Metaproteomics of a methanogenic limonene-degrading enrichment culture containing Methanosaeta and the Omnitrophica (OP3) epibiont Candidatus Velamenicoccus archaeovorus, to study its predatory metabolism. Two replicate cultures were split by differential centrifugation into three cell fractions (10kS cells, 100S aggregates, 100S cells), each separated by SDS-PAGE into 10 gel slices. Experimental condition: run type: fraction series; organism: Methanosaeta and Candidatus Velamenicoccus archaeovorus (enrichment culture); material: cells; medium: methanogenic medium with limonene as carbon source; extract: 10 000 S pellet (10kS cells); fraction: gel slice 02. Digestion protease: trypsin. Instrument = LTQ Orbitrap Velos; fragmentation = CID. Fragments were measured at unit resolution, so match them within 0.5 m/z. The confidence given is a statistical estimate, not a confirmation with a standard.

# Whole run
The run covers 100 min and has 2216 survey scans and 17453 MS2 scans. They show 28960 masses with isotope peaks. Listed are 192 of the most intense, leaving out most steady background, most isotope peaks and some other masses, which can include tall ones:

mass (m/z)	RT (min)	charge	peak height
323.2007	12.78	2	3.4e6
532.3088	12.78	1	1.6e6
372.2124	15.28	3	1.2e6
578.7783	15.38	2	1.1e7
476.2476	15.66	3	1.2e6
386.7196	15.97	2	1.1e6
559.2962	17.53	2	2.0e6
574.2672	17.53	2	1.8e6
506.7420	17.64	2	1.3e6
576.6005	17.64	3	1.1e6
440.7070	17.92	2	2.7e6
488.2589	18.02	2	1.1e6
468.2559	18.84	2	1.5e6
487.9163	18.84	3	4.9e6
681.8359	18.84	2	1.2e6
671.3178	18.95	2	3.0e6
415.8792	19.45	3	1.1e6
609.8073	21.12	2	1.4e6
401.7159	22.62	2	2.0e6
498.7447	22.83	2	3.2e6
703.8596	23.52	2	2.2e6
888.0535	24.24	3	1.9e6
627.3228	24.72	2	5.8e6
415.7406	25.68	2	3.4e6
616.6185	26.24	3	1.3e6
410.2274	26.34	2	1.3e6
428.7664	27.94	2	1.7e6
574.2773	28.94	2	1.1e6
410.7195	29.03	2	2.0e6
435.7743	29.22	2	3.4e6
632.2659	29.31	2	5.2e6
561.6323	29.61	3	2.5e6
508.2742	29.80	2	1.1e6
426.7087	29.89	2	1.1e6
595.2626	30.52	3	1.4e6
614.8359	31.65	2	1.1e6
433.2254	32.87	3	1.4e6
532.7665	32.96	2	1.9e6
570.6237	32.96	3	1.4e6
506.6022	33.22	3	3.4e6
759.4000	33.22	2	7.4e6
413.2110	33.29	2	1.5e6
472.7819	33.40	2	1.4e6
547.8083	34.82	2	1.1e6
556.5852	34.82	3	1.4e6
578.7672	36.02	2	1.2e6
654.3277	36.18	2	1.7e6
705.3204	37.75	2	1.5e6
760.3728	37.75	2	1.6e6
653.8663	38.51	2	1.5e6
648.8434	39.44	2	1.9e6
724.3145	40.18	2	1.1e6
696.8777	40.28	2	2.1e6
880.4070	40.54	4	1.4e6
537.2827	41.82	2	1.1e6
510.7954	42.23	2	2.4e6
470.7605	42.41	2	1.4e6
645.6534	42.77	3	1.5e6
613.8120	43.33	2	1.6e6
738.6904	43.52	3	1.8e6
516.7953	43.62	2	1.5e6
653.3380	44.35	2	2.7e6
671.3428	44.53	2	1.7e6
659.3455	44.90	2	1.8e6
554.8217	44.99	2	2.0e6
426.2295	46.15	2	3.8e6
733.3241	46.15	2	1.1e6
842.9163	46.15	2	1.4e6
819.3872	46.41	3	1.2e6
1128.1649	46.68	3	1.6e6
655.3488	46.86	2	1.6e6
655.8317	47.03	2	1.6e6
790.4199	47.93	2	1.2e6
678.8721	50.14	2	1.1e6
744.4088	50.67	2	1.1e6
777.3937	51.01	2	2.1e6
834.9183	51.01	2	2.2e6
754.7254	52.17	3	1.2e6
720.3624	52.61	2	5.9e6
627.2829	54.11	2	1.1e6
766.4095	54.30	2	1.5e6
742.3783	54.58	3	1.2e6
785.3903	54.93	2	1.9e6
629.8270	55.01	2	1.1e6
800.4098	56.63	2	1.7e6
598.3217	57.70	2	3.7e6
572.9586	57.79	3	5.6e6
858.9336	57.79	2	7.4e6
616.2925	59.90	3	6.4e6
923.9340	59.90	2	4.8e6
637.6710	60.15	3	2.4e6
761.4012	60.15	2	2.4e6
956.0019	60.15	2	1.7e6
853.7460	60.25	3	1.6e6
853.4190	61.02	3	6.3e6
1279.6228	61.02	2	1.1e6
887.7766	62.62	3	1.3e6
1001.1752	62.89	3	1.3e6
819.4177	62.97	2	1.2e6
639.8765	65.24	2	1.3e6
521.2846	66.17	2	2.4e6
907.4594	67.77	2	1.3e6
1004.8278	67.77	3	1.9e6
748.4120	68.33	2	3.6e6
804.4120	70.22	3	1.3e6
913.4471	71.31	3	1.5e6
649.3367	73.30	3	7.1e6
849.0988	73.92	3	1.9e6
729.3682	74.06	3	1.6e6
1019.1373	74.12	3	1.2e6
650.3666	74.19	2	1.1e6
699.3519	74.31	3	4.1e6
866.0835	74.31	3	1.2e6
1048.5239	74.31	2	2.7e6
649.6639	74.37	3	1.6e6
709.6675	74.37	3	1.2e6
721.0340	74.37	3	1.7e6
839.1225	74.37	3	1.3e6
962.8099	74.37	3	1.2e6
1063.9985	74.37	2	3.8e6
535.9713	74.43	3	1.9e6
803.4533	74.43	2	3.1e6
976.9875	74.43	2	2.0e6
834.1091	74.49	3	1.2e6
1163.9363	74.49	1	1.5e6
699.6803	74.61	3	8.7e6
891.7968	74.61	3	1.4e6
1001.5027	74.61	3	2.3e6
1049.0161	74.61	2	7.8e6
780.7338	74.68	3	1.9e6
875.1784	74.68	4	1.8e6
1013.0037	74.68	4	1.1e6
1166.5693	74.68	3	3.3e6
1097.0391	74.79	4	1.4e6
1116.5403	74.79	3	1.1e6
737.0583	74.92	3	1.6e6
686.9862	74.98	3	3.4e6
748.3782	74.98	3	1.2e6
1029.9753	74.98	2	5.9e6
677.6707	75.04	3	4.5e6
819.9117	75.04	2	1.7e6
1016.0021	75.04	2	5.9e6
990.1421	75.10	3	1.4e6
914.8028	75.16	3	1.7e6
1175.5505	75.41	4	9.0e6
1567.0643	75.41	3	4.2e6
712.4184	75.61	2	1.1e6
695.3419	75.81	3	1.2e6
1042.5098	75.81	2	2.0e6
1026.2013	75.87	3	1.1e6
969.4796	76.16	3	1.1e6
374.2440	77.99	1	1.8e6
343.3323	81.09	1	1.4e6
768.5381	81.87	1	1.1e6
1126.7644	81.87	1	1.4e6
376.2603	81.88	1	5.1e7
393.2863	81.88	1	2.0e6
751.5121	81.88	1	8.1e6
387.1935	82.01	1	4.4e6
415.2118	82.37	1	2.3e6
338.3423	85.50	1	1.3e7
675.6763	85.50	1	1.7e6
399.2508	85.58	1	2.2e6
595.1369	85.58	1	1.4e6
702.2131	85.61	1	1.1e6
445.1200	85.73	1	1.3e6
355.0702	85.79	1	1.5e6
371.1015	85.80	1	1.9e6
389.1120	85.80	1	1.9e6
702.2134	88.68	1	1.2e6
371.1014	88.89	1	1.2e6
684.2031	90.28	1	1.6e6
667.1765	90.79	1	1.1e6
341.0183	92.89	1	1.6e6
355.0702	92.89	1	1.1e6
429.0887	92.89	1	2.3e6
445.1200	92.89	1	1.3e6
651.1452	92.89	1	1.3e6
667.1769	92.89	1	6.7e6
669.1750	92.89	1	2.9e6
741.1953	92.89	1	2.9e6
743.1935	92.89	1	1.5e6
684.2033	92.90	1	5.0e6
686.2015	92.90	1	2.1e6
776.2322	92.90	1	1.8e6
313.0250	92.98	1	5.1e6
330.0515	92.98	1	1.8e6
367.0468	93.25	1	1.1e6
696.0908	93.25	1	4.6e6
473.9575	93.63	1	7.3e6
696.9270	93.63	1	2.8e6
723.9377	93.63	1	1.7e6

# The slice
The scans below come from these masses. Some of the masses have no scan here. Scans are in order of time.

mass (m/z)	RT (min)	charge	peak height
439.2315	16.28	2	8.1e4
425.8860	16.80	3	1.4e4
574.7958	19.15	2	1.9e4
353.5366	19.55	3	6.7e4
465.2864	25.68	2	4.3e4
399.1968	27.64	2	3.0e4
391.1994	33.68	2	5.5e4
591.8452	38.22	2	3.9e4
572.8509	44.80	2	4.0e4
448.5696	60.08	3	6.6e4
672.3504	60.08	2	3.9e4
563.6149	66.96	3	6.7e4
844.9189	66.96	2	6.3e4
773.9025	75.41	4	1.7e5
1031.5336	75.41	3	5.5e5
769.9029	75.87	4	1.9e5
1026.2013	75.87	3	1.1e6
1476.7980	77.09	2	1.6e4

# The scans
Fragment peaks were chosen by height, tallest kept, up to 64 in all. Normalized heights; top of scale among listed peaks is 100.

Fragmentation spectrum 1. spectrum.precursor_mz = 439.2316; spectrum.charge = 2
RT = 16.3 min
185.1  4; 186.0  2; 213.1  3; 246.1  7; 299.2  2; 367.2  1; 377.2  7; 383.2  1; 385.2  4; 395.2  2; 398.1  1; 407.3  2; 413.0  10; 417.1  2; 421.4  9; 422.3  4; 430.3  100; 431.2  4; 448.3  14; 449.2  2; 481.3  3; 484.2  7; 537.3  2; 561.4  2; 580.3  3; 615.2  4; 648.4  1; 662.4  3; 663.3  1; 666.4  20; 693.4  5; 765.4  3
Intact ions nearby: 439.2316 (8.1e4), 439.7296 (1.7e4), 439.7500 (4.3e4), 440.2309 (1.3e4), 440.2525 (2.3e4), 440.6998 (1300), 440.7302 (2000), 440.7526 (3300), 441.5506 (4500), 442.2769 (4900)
Annotation: 246.1 (y2 +AR), 377.2 (y3 +M), 448.3 (y4 +A), 561.4 (y5 +I), 662.4 (y6 +T), 299.2 (b3-18), 484.2 (b5-17), 615.2 (b6-17), 430.3 (precursor-18^2), 449.2 (y4+i), 663.3 (y6+i)
Candidate: QSTIAMAR, confident, 99%

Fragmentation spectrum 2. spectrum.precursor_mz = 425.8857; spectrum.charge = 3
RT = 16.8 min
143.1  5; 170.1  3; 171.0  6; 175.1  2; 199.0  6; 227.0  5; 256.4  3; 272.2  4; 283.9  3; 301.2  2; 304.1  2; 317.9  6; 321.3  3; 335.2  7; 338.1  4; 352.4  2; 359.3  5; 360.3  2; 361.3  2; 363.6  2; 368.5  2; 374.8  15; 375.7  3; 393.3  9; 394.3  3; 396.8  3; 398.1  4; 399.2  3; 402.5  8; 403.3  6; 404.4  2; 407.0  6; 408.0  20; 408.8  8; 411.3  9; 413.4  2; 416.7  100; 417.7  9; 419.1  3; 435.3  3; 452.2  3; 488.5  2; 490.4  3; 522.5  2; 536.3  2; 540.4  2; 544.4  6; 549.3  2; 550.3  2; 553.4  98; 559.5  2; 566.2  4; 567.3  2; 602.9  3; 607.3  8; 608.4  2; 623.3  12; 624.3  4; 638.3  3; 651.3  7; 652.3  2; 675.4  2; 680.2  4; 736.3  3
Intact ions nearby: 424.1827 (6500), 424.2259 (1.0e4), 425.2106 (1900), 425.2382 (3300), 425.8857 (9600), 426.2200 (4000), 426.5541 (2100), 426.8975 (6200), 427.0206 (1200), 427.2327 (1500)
Annotation: 175.1 (y1 +R), 272.2 (y2 +P), 435.3 (y3 +Y), 550.3 (y4 +D), 607.3 (y5 +G), 736.3 (y6 +E), 553.4 (y9^2 +NRV), 171.0 (b2 +AV), 540.4 (b5 +NRV), 608.4 (y5+i)
Candidate: AVNRVEGDYPR, confident, 99%

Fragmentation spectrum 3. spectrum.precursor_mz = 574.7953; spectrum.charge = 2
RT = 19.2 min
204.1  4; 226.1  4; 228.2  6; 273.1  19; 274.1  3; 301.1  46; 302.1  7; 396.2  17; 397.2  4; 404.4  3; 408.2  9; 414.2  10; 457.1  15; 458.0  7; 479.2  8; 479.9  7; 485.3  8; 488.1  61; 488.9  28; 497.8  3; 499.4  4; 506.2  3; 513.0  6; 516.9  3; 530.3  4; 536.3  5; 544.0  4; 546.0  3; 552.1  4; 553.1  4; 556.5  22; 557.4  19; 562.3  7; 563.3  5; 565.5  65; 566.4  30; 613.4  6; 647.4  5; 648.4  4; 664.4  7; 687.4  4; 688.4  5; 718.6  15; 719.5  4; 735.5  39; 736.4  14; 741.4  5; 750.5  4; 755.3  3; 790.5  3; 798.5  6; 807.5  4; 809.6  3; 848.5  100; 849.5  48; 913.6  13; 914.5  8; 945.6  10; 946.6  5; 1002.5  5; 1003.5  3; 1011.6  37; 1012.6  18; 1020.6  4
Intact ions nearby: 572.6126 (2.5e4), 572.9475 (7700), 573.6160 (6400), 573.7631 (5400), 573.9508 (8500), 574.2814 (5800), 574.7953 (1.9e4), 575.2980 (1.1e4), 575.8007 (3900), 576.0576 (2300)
Annotation: 204.1 (y2 +GK), 408.2 (y4 +GF), 536.3 (y5 +Q), 664.4 (y6 +Q), 735.5 (y7 +A), 848.5 (y8 +I), 1011.6 (y9 +Y), 301.1 (b2 +HY), 414.2 (b3 +I), 485.3 (b4 +A), 613.4 (b5 +Q), 741.4 (b6 +Q), 798.5 (b7 +G), 945.6 (b8 +F), 1002.5 (b9 +G), 647.4 (y6-17), 396.2 (b3-18), 273.1 (a2), 565.5 (precursor-18^2), 736.4 (y7+i), 849.5 (y8+i), 946.6 (b8+i), 1003.5 (b9+i), 1012.6 (y9+i)
Candidate: HYIAQQGFGK, confident, 99%

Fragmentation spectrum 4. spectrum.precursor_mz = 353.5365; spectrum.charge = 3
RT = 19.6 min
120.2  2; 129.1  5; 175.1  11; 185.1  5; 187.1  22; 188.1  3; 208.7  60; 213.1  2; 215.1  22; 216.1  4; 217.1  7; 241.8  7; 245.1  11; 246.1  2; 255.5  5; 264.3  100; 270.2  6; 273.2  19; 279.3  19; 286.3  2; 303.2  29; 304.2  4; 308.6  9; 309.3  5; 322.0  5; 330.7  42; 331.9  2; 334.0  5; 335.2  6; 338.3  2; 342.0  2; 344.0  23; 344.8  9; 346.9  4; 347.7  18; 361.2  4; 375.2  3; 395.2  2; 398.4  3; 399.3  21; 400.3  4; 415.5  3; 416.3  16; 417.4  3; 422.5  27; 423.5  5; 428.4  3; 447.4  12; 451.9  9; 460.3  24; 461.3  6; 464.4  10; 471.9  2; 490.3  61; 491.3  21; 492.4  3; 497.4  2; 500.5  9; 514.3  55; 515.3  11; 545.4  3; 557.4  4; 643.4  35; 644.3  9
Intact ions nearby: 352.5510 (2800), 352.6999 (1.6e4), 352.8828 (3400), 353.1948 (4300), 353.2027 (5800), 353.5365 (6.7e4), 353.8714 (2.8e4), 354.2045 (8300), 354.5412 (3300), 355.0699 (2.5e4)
Annotation: 175.1 (y1 +R), 303.2 (y2 +K), 416.3 (y3 +L), 208.7 (y3^2), 545.4 (y4 +E), 273.2 (y4^2), 330.7 (y5^2 +D), 395.2 (y6^2 +E), 451.9 (y7^2 +L), 270.2 (b2 +RL), 399.3 (b3 +E), 514.3 (b4 +D), 643.4 (b5 +E), 264.3 (y6^3 or y4-18^2), 347.7 (precursor-18^3), 400.3 (b3+i), 417.4 (y3+i), 515.3 (b4+i), 644.3 (b5+i)
Candidate: RLEDELKR, confident, 99%

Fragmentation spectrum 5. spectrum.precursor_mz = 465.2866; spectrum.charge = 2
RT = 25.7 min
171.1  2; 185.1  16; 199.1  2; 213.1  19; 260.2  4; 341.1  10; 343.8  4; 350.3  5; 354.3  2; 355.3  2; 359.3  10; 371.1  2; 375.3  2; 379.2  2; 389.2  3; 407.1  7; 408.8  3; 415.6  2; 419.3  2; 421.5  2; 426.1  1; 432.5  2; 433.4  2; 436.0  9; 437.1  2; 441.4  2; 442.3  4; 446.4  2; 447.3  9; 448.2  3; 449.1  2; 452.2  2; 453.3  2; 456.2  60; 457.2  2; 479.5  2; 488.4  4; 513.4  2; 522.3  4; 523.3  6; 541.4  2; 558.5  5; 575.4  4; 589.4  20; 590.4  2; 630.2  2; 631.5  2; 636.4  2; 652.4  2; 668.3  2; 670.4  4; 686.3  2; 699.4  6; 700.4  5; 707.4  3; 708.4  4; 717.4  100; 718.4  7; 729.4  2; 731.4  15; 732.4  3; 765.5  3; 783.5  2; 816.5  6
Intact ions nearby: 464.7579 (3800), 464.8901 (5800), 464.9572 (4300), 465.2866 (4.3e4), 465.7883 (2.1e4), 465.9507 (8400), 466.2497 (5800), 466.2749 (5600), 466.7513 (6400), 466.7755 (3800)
Annotation: 260.2 (y2 +LK), 389.2 (y3 +E), 488.4 (y4 +V), 589.4 (y5 +T), 717.4 (y6 +Q), 359.3 (y6^2), 816.5 (y7 +V), 408.8 (y7^2), 213.1 (b2 +IV), 341.1 (b3 +Q), 442.3 (b4 +T), 670.4 (b6 +VE), 783.5 (b7 +L), 699.4 (y6-18), 523.3 (b5-18), 652.4 (b6-18), 765.5 (b7-18), 185.1 (a2), 456.2 (precursor-18^2), 590.4 (y5+i), 718.4 (y6+i)
Candidate: IVQTVELK, confident, 99%

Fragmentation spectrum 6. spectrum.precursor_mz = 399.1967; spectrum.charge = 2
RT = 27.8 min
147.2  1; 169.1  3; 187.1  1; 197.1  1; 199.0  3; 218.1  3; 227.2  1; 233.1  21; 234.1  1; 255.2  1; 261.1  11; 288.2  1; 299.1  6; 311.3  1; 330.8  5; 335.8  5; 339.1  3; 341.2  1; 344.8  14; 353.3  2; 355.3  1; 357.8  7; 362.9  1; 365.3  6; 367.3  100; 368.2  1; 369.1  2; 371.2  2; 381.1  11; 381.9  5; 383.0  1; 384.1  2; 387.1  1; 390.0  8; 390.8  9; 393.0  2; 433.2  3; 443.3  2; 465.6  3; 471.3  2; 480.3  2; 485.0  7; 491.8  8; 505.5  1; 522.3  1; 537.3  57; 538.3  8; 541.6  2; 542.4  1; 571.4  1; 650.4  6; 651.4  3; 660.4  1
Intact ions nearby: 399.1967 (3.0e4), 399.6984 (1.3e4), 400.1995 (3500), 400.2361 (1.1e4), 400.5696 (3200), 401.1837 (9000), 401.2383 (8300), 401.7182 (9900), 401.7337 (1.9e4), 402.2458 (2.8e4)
Annotation: 218.1 (y2 +AK), 365.3 (y3 +F), 537.3 (y5 +GD), 650.4 (y6 +L), 261.1 (b2 +M(ox)L), 433.2 (b4 +GD), 233.1 (a2), 538.3 (y5+i)
Candidate: M(ox)LGDFAK, confident, 99%

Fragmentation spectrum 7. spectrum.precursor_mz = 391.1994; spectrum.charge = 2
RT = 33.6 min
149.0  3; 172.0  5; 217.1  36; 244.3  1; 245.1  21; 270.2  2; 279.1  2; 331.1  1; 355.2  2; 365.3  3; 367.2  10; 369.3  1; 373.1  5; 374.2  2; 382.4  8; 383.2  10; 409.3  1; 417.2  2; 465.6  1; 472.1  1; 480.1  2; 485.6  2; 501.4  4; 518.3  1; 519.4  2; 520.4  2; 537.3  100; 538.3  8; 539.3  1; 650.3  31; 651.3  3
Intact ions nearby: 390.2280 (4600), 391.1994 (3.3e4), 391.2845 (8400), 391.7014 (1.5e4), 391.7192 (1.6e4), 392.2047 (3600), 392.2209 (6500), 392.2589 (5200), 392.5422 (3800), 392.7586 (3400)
Against scan 6, this peptide measures about 15.99 Da lighter. Shared peaks include that scan's y3, y5 and y6. Moved by the same mass: scan 6's b2 to 245.1.
Annotation: 365.3 (y3 +FAK), 537.3 (y5 +GD), 650.3 (y6 +L), 245.1 (b2 +ML), 217.1 (a2), 382.4 (precursor-18^2), 538.3 (y5+i), 651.3 (y6+i)
Candidate: MLGDFAK, confident, 99%

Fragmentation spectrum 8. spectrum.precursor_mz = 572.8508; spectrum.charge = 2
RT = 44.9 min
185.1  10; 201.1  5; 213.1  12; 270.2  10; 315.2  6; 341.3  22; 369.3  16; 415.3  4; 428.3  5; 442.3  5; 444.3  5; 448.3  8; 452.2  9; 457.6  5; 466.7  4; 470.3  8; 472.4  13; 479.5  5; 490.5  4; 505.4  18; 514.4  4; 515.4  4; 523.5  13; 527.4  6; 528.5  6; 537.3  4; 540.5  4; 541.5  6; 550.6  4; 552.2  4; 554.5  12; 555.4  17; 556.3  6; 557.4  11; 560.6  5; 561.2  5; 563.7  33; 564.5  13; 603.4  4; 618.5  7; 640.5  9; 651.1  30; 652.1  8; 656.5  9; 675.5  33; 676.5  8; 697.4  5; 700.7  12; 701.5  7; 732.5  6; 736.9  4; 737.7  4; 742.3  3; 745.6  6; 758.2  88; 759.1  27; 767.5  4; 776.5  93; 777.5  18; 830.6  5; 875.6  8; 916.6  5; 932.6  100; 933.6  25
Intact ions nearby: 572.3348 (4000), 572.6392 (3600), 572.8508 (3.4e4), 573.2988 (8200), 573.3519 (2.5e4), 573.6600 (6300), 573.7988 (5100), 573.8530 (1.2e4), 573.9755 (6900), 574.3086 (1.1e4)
Annotation: 448.3 (y4), 505.4 (y5 +G), 618.5 (y6 +L), 675.5 (y7 +G), 776.5 (y8 +T), 875.6 (y9 +V), 932.6 (y10 +G), 523.5 (y11^2 +L), 213.1 (b2 +VL), 270.2 (b3 +G), 369.3 (b4 +V), 470.3 (b5 +T), 527.4 (b6 +G), 640.5 (b7 +L), 697.4 (b8 +G), 452.2 (b5-18), 185.1 (a2), 341.3 (a4), 442.3 (a5), 563.7 (precursor-18^2), 676.5 (y7+i), 777.5 (y8+i), 933.6 (y10+i)
Candidate: VLGVTGLGSTLK, confident, 99%

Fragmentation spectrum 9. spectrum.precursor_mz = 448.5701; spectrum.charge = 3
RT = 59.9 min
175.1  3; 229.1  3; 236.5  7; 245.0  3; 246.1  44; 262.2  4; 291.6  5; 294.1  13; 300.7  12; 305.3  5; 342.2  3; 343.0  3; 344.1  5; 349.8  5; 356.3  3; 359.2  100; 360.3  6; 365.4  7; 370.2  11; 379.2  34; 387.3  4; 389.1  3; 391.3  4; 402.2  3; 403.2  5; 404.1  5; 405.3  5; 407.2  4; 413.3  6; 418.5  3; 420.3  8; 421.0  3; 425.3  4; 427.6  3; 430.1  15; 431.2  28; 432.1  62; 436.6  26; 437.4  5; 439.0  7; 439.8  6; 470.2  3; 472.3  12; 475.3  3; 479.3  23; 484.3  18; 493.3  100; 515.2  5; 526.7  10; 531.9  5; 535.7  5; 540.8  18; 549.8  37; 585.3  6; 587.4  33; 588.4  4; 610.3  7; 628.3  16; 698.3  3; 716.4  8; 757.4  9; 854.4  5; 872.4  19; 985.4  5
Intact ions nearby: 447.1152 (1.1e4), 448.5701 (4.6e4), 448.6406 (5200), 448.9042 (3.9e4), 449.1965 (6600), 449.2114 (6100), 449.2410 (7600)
Annotation: 175.1 (y1 +R), 246.1 (y2 +A), 359.2 (y3 +I), 472.3 (y4 +L), 587.4 (y5 +D), 294.1 (y5^2), 716.4 (y6 +E), 515.2 (b4), 628.3 (b5 +I), 757.4 (b6 +E), 379.2 (b6^2), 872.4 (b7 +D), 436.6 (b7^2), 985.4 (b8 +L), 493.3 (b8^2), 549.8 (b9^2 +I), 585.3 (b10^2 +A), 229.1 (y2-17), 610.3 (b5-18), 370.2 (b6-18^2), 854.4 (b7-18), 484.3 (b8-18^2), 540.8 (b9-18^2), 360.3 (y3+i), 588.4 (y5+i)
Candidate: EHFTIEDLIAR, confident, 99%

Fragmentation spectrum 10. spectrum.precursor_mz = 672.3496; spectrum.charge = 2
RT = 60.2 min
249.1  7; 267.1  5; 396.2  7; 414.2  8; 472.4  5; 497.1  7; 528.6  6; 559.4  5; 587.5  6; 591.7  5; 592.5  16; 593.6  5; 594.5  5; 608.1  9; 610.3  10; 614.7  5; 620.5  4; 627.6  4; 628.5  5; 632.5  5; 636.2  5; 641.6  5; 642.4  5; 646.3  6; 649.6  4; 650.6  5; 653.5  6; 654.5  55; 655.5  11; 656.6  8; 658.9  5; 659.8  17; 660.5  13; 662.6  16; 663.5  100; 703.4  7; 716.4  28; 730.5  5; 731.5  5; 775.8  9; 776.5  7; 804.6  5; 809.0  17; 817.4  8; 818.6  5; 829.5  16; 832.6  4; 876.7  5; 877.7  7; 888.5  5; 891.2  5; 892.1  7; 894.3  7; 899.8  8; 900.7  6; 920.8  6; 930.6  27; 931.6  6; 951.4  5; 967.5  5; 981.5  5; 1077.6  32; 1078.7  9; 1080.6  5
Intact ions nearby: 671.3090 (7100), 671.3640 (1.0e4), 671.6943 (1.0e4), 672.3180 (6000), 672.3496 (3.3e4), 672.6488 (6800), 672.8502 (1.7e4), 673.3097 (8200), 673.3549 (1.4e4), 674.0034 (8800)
The same neutral mass as scan 9, in a different charge state and at about the same time. Recurring here: scan 9's b5, y4, y5 and y6.
Annotation: 472.4 (y4), 587.5 (y5 +D), 716.4 (y6 +E), 829.5 (y7 +I), 930.6 (y8 +T), 1077.6 (y9 +F), 608.1 (y10^2 +H), 267.1 (b2 +EH), 414.2 (b3 +F), 628.5 (b5 +TI), 249.1 (b2-18), 396.2 (b3-18), 610.3 (b5-18), 967.5 (b8-18), 1080.6 (b9-18), 663.5 (precursor-18^2), 931.6 (y8+i), 1078.7 (y9+i)
Candidate: EHFTIEDLIAR, confident, 99%

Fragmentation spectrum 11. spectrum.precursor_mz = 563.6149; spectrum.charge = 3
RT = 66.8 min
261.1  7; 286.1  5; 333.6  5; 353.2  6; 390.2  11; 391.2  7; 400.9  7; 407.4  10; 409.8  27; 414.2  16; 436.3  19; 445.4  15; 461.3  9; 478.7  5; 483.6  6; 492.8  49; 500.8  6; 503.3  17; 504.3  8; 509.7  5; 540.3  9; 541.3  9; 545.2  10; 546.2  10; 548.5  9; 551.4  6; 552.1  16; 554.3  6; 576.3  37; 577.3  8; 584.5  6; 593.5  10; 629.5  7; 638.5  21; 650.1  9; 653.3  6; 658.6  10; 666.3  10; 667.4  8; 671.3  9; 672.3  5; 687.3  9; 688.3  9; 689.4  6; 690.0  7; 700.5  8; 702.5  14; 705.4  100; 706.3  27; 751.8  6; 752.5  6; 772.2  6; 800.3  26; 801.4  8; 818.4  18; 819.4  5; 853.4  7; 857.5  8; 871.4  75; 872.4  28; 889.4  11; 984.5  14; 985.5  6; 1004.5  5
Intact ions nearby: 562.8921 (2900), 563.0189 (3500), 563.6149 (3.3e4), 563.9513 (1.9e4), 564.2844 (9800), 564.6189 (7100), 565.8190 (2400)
Annotation: 261.1 (y2 +NK), 461.3 (y4 +SL), 576.3 (y5 +D), 705.4 (y6 +E), 353.2 (y6^2), 818.4 (y7 +I), 409.8 (y7^2), 889.4 (y8 +A), 445.4 (y8^2), 509.7 (y9^2 +E), 638.5 (y12^2 +GSL), 702.5 (y13^2 +Q), 751.8 (y14^2 +V), 286.1 (b3 +ADV), 414.2 (b4 +Q), 671.3 (b7 +GSL), 800.3 (b8 +E), 871.4 (b9 +A), 984.5 (b10 +I), 492.8 (b10^2), 658.6 (b13^2 +EDS), 687.3 (y6-18), 500.8 (y9-18^2), 540.3 (b6-18), 653.3 (b7-18), 853.4 (b9-18), 548.5 (b11-18^2), 436.3 (b9^2 or y8-18^2), 577.3 (y5+i), 672.3 (b7+i), 706.3 (y6+i), 819.4 (y7+i), 872.4 (b9+i), 985.5 (b10+i)
Candidate: ADVQGSLEAIEDSLNK, confident, 99%

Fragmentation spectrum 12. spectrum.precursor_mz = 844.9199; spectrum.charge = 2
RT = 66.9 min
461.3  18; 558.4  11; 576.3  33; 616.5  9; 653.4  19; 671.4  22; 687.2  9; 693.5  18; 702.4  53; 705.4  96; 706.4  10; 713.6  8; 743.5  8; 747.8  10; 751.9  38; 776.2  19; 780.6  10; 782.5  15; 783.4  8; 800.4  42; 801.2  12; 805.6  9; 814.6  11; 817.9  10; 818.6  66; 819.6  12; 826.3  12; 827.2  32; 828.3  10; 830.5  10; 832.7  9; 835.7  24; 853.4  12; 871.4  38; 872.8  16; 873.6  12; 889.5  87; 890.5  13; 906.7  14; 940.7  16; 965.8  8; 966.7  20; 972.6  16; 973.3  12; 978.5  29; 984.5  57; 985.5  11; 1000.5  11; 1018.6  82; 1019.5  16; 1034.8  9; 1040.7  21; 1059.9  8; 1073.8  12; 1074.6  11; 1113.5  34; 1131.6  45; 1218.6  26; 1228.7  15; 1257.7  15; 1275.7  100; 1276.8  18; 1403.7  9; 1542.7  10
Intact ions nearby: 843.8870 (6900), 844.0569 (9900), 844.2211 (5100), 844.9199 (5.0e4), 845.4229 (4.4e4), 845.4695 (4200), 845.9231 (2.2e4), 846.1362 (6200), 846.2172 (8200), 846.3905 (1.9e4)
Same neutral mass as scan 11, in a different charge state and at about the same time. The peaks in common include scan 11's b10, y4, y5, y6, y7, y8, y13^2 and y14^2.
Annotation: 461.3 (y4), 576.3 (y5 +D), 705.4 (y6 +E), 818.6 (y7 +I), 889.5 (y8 +A), 1018.6 (y9 +E), 1131.6 (y10 +L), 1218.6 (y11 +S), 1275.7 (y12 +G), 1403.7 (y13 +Q), 702.4 (y13^2), 751.9 (y14^2 +V), 671.4 (b7), 800.4 (b8 +E), 871.4 (b9 +A), 984.5 (b10 +I), 1113.5 (b11 +E), 1228.7 (b12 +D), 1542.7 (b15 +SLN), 1000.5 (y9-18), 1257.7 (y12-18), 653.4 (b7-18), 782.5 (b8-18), 853.4 (b9-18), 558.4 (b6 or y5-18), 706.4 (y6+i), 801.2 (b8+i), 819.6 (y7+i), 890.5 (y8+i), 985.5 (b10+i), 1019.5 (y9+i), 1276.8 (y12+i)
Candidate: ADVQGSLEAIEDSLNK, confident, 99%

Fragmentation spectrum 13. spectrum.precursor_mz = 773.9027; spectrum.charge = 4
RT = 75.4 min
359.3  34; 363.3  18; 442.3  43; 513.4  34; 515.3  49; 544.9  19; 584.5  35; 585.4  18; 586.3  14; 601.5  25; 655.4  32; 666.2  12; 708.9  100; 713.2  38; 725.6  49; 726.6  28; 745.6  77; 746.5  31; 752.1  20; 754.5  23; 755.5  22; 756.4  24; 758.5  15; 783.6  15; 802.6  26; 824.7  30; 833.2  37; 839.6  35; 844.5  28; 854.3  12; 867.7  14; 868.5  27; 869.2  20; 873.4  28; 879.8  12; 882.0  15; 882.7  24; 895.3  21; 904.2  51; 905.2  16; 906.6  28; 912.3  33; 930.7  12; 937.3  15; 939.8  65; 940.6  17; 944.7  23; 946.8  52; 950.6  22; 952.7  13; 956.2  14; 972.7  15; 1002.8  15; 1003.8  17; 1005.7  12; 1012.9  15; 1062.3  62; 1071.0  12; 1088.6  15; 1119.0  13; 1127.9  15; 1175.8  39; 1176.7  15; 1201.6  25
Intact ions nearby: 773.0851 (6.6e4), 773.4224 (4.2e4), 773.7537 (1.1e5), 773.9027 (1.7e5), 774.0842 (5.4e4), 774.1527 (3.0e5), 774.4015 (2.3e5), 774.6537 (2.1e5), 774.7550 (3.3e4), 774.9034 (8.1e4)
Annotation: 359.3 (y3 +PSR), 515.3 (y5 +GV), 725.6 (y7 +PL), 363.3 (y7^2), 839.6 (y8 +N), 952.7 (y9 +L), 745.6 (y14^2), 824.7 (y16^2 +GT), 882.0 (y17^2 +D), 946.8 (y18^2 +E), 844.5 (b7), 1088.6 (b9 +PF), 1201.6 (b10 +L), 802.6 (b14^2), 1071.0 (b19^2), 1127.9 (b20^2 +L), 956.2 (b17-18^2), 1062.3 (b19-18^2), 1175.8 (b21-18^2), 726.6 (y7+i)
Candidate: ILPEEDM(ox)PFLEDGTPVELVLNPLGVPSR, fairly confident, 90%

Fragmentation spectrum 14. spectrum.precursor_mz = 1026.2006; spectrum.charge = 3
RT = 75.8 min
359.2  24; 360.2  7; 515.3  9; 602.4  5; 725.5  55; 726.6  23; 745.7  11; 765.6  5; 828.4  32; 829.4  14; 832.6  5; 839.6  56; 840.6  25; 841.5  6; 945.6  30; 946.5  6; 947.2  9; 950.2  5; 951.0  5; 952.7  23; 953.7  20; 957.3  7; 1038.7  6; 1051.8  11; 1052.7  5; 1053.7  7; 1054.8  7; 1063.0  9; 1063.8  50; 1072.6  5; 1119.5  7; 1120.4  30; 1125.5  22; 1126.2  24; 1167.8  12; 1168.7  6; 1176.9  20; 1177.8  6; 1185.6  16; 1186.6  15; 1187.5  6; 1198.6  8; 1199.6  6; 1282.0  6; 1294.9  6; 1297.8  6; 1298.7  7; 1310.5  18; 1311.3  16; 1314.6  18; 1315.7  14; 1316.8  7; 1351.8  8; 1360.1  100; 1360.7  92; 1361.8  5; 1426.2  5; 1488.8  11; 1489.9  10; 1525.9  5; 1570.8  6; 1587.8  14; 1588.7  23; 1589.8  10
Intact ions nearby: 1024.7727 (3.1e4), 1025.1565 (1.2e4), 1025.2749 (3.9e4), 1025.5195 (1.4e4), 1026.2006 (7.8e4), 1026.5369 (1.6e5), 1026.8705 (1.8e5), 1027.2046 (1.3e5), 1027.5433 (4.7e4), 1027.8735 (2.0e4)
Compared with scan 13, this peptide measures about 16.00 Da lighter. Shared peaks include that scan's y3, y5, y7, y8, y9 and y14^2. Moved by the same mass, divided by the ion's charge: scan 13's b7 to 828.4, b9 to 1072.6, b10 to 1185.6, b19^2 to 1063.0, b20^2 to 1119.5.
Annotation: 359.2 (y3 +PSR), 515.3 (y5 +GV), 725.5 (y7 +PL), 839.6 (y8 +N), 952.7 (y9 +L), 1051.8 (y10 +V), 745.7 (y14^2), 1125.5 (y21^2), 828.4 (b7), 1072.6 (b9 +PF), 1185.6 (b10 +L), 1314.6 (b11 +E), 1587.8 (b14 +DGT), 1063.0 (b19^2), 1119.5 (b20^2 +L), 1176.9 (b21^2 +N), 1310.5 (b24^2 +PLG), 1360.1 (b25^2 +V), 1167.8 (b21-18^2), 360.2 (y3+i), 726.6 (y7+i), 829.4 (b7+i), 840.6 (y8+i), 1052.7 (y10+i), 1186.6 (b10+i), 1315.7 (b11+i)
Candidate: ILPEEDMPFLEDGTPVELVLNPLGVPSR, fairly confident, 90%

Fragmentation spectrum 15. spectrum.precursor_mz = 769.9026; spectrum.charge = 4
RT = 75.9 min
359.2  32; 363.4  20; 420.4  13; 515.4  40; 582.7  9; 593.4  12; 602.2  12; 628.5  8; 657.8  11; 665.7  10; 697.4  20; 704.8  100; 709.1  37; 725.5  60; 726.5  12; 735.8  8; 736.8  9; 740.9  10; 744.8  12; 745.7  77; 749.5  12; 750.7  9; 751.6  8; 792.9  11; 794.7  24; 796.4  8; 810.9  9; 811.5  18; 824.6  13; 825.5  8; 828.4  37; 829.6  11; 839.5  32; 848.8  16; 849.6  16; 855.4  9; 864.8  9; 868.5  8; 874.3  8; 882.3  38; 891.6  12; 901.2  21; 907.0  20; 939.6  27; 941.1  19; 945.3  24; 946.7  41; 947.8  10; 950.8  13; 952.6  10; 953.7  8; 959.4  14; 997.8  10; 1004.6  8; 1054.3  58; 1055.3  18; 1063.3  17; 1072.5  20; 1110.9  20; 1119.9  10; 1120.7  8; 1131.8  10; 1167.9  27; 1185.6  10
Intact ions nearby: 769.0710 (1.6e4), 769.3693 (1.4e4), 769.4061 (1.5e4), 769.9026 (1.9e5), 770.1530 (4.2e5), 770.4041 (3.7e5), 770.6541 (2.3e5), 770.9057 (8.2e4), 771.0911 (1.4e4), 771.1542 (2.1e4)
Same neutral mass as scan 14, in a different charge state and at about the same time. Shared peaks include that scan's b19^2, b20^2, y3, y5, y7, y8, y9 and y14^2.
Annotation: 359.2 (y3 +PSR), 515.4 (y5 +GV), 628.5 (y6 +L), 725.5 (y7 +P), 363.4 (y7^2), 839.5 (y8 +N), 420.4 (y8^2), 952.6 (y9 +L), 745.7 (y14^2), 824.6 (y16^2 +GT), 882.3 (y17^2 +D), 946.7 (y18^2 +E), 697.4 (b6), 828.4 (b7 +M), 1072.5 (b9 +PF), 1185.6 (b10 +L), 1063.3 (b19^2), 1119.9 (b20^2 +L), 1004.6 (b18-18^2), 1054.3 (b19-18^2), 726.5 (y7+i), 829.6 (b7+i), 953.7 (y9+i)
Candidate: ILPEEDMPFLEDGTPVELVLNPLGVPSR, confident, 99%

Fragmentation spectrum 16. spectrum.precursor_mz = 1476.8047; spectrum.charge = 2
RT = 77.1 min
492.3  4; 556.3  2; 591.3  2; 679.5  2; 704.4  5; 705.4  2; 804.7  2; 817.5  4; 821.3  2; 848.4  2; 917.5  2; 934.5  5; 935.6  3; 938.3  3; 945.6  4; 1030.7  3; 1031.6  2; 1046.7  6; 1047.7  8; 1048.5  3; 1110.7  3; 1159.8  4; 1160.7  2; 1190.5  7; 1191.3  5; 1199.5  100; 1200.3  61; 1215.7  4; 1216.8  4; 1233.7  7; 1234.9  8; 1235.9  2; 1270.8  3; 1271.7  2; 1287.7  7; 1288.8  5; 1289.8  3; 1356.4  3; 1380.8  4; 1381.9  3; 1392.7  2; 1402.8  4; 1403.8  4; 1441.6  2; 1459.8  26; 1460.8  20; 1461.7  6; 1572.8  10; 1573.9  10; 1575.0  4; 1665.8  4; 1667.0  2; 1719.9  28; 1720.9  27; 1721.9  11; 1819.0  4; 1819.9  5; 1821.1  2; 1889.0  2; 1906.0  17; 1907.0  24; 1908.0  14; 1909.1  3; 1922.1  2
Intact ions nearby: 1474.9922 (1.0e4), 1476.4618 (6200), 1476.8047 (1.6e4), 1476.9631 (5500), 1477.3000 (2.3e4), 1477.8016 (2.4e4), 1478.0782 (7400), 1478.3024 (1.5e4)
Annotation: 591.3 (y5), 704.4 (y6 +L), 817.5 (y7 +I), 945.6 (y8 +Q), 1046.7 (y9 +T), 1159.8 (y10 +L), 1287.7 (y11 +Q), 1402.8 (y12 +D), 1459.8 (y13 +G), 1572.8 (y14 +L), 1719.9 (y15 +F), 1819.0 (y16 +V), 1906.0 (y17 +S), 1199.5 (y22^2), 1234.9 (y23^2 +A), 1356.4 (y25^2 +NE), 556.3 (b6), 821.3 (b9 +PPA), 934.5 (b10 +I), 1047.7 (b11 +I), 1233.7 (b13 +SV), 1380.8 (b14 +F), 1665.8 (b17 +LGD), 1907.0 (b19 +QL), 1270.8 (y11-17), 917.5 (b10-17), 1030.7 (b11-17), 1215.7 (b13-18), 705.4 (y6+i), 935.6 (b10+i), 1031.6 (b11-17+i), 1048.5 (b11+i), 1160.7 (y10+i), 1271.7 (y11-17+i), 1288.8 (y11+i), 1381.9 (b14+i), 1403.8 (y12+i), 1460.8 (y13+i), 1573.9 (y14+i), 1667.0 (b17+i), 1720.9 (y15+i), 1908.0 (b19+i)
Candidate: LGANEAPPAIISVFLGDQLTQILDTVEK, confident, 99%

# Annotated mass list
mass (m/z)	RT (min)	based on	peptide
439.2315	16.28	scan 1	QSTIAMAR
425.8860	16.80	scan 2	AVNRVEGDYPR
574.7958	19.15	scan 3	HYIAQQGFGK
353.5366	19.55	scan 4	RLEDELKR
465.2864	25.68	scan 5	IVQTVELK
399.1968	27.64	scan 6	M(ox)LGDFAK
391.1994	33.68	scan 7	MLGDFAK
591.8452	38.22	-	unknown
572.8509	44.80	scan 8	VLGVTGLGSTLK
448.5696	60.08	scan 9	EHFTIEDLIAR
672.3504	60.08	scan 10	EHFTIEDLIAR
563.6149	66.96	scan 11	ADVQGSLEAIEDSLNK
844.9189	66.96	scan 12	ADVQGSLEAIEDSLNK
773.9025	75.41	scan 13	ILPEEDM(ox)PFLEDGTPVELVLNPLGVPSR
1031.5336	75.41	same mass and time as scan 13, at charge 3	ILPEEDM(ox)PFLEDGTPVELVLNPLGVPSR
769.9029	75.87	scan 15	ILPEEDMPFLEDGTPVELVLNPLGVPSR
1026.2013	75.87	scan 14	ILPEEDMPFLEDGTPVELVLNPLGVPSR
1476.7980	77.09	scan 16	LGANEAPPAIISVFLGDQLTQILDTVEK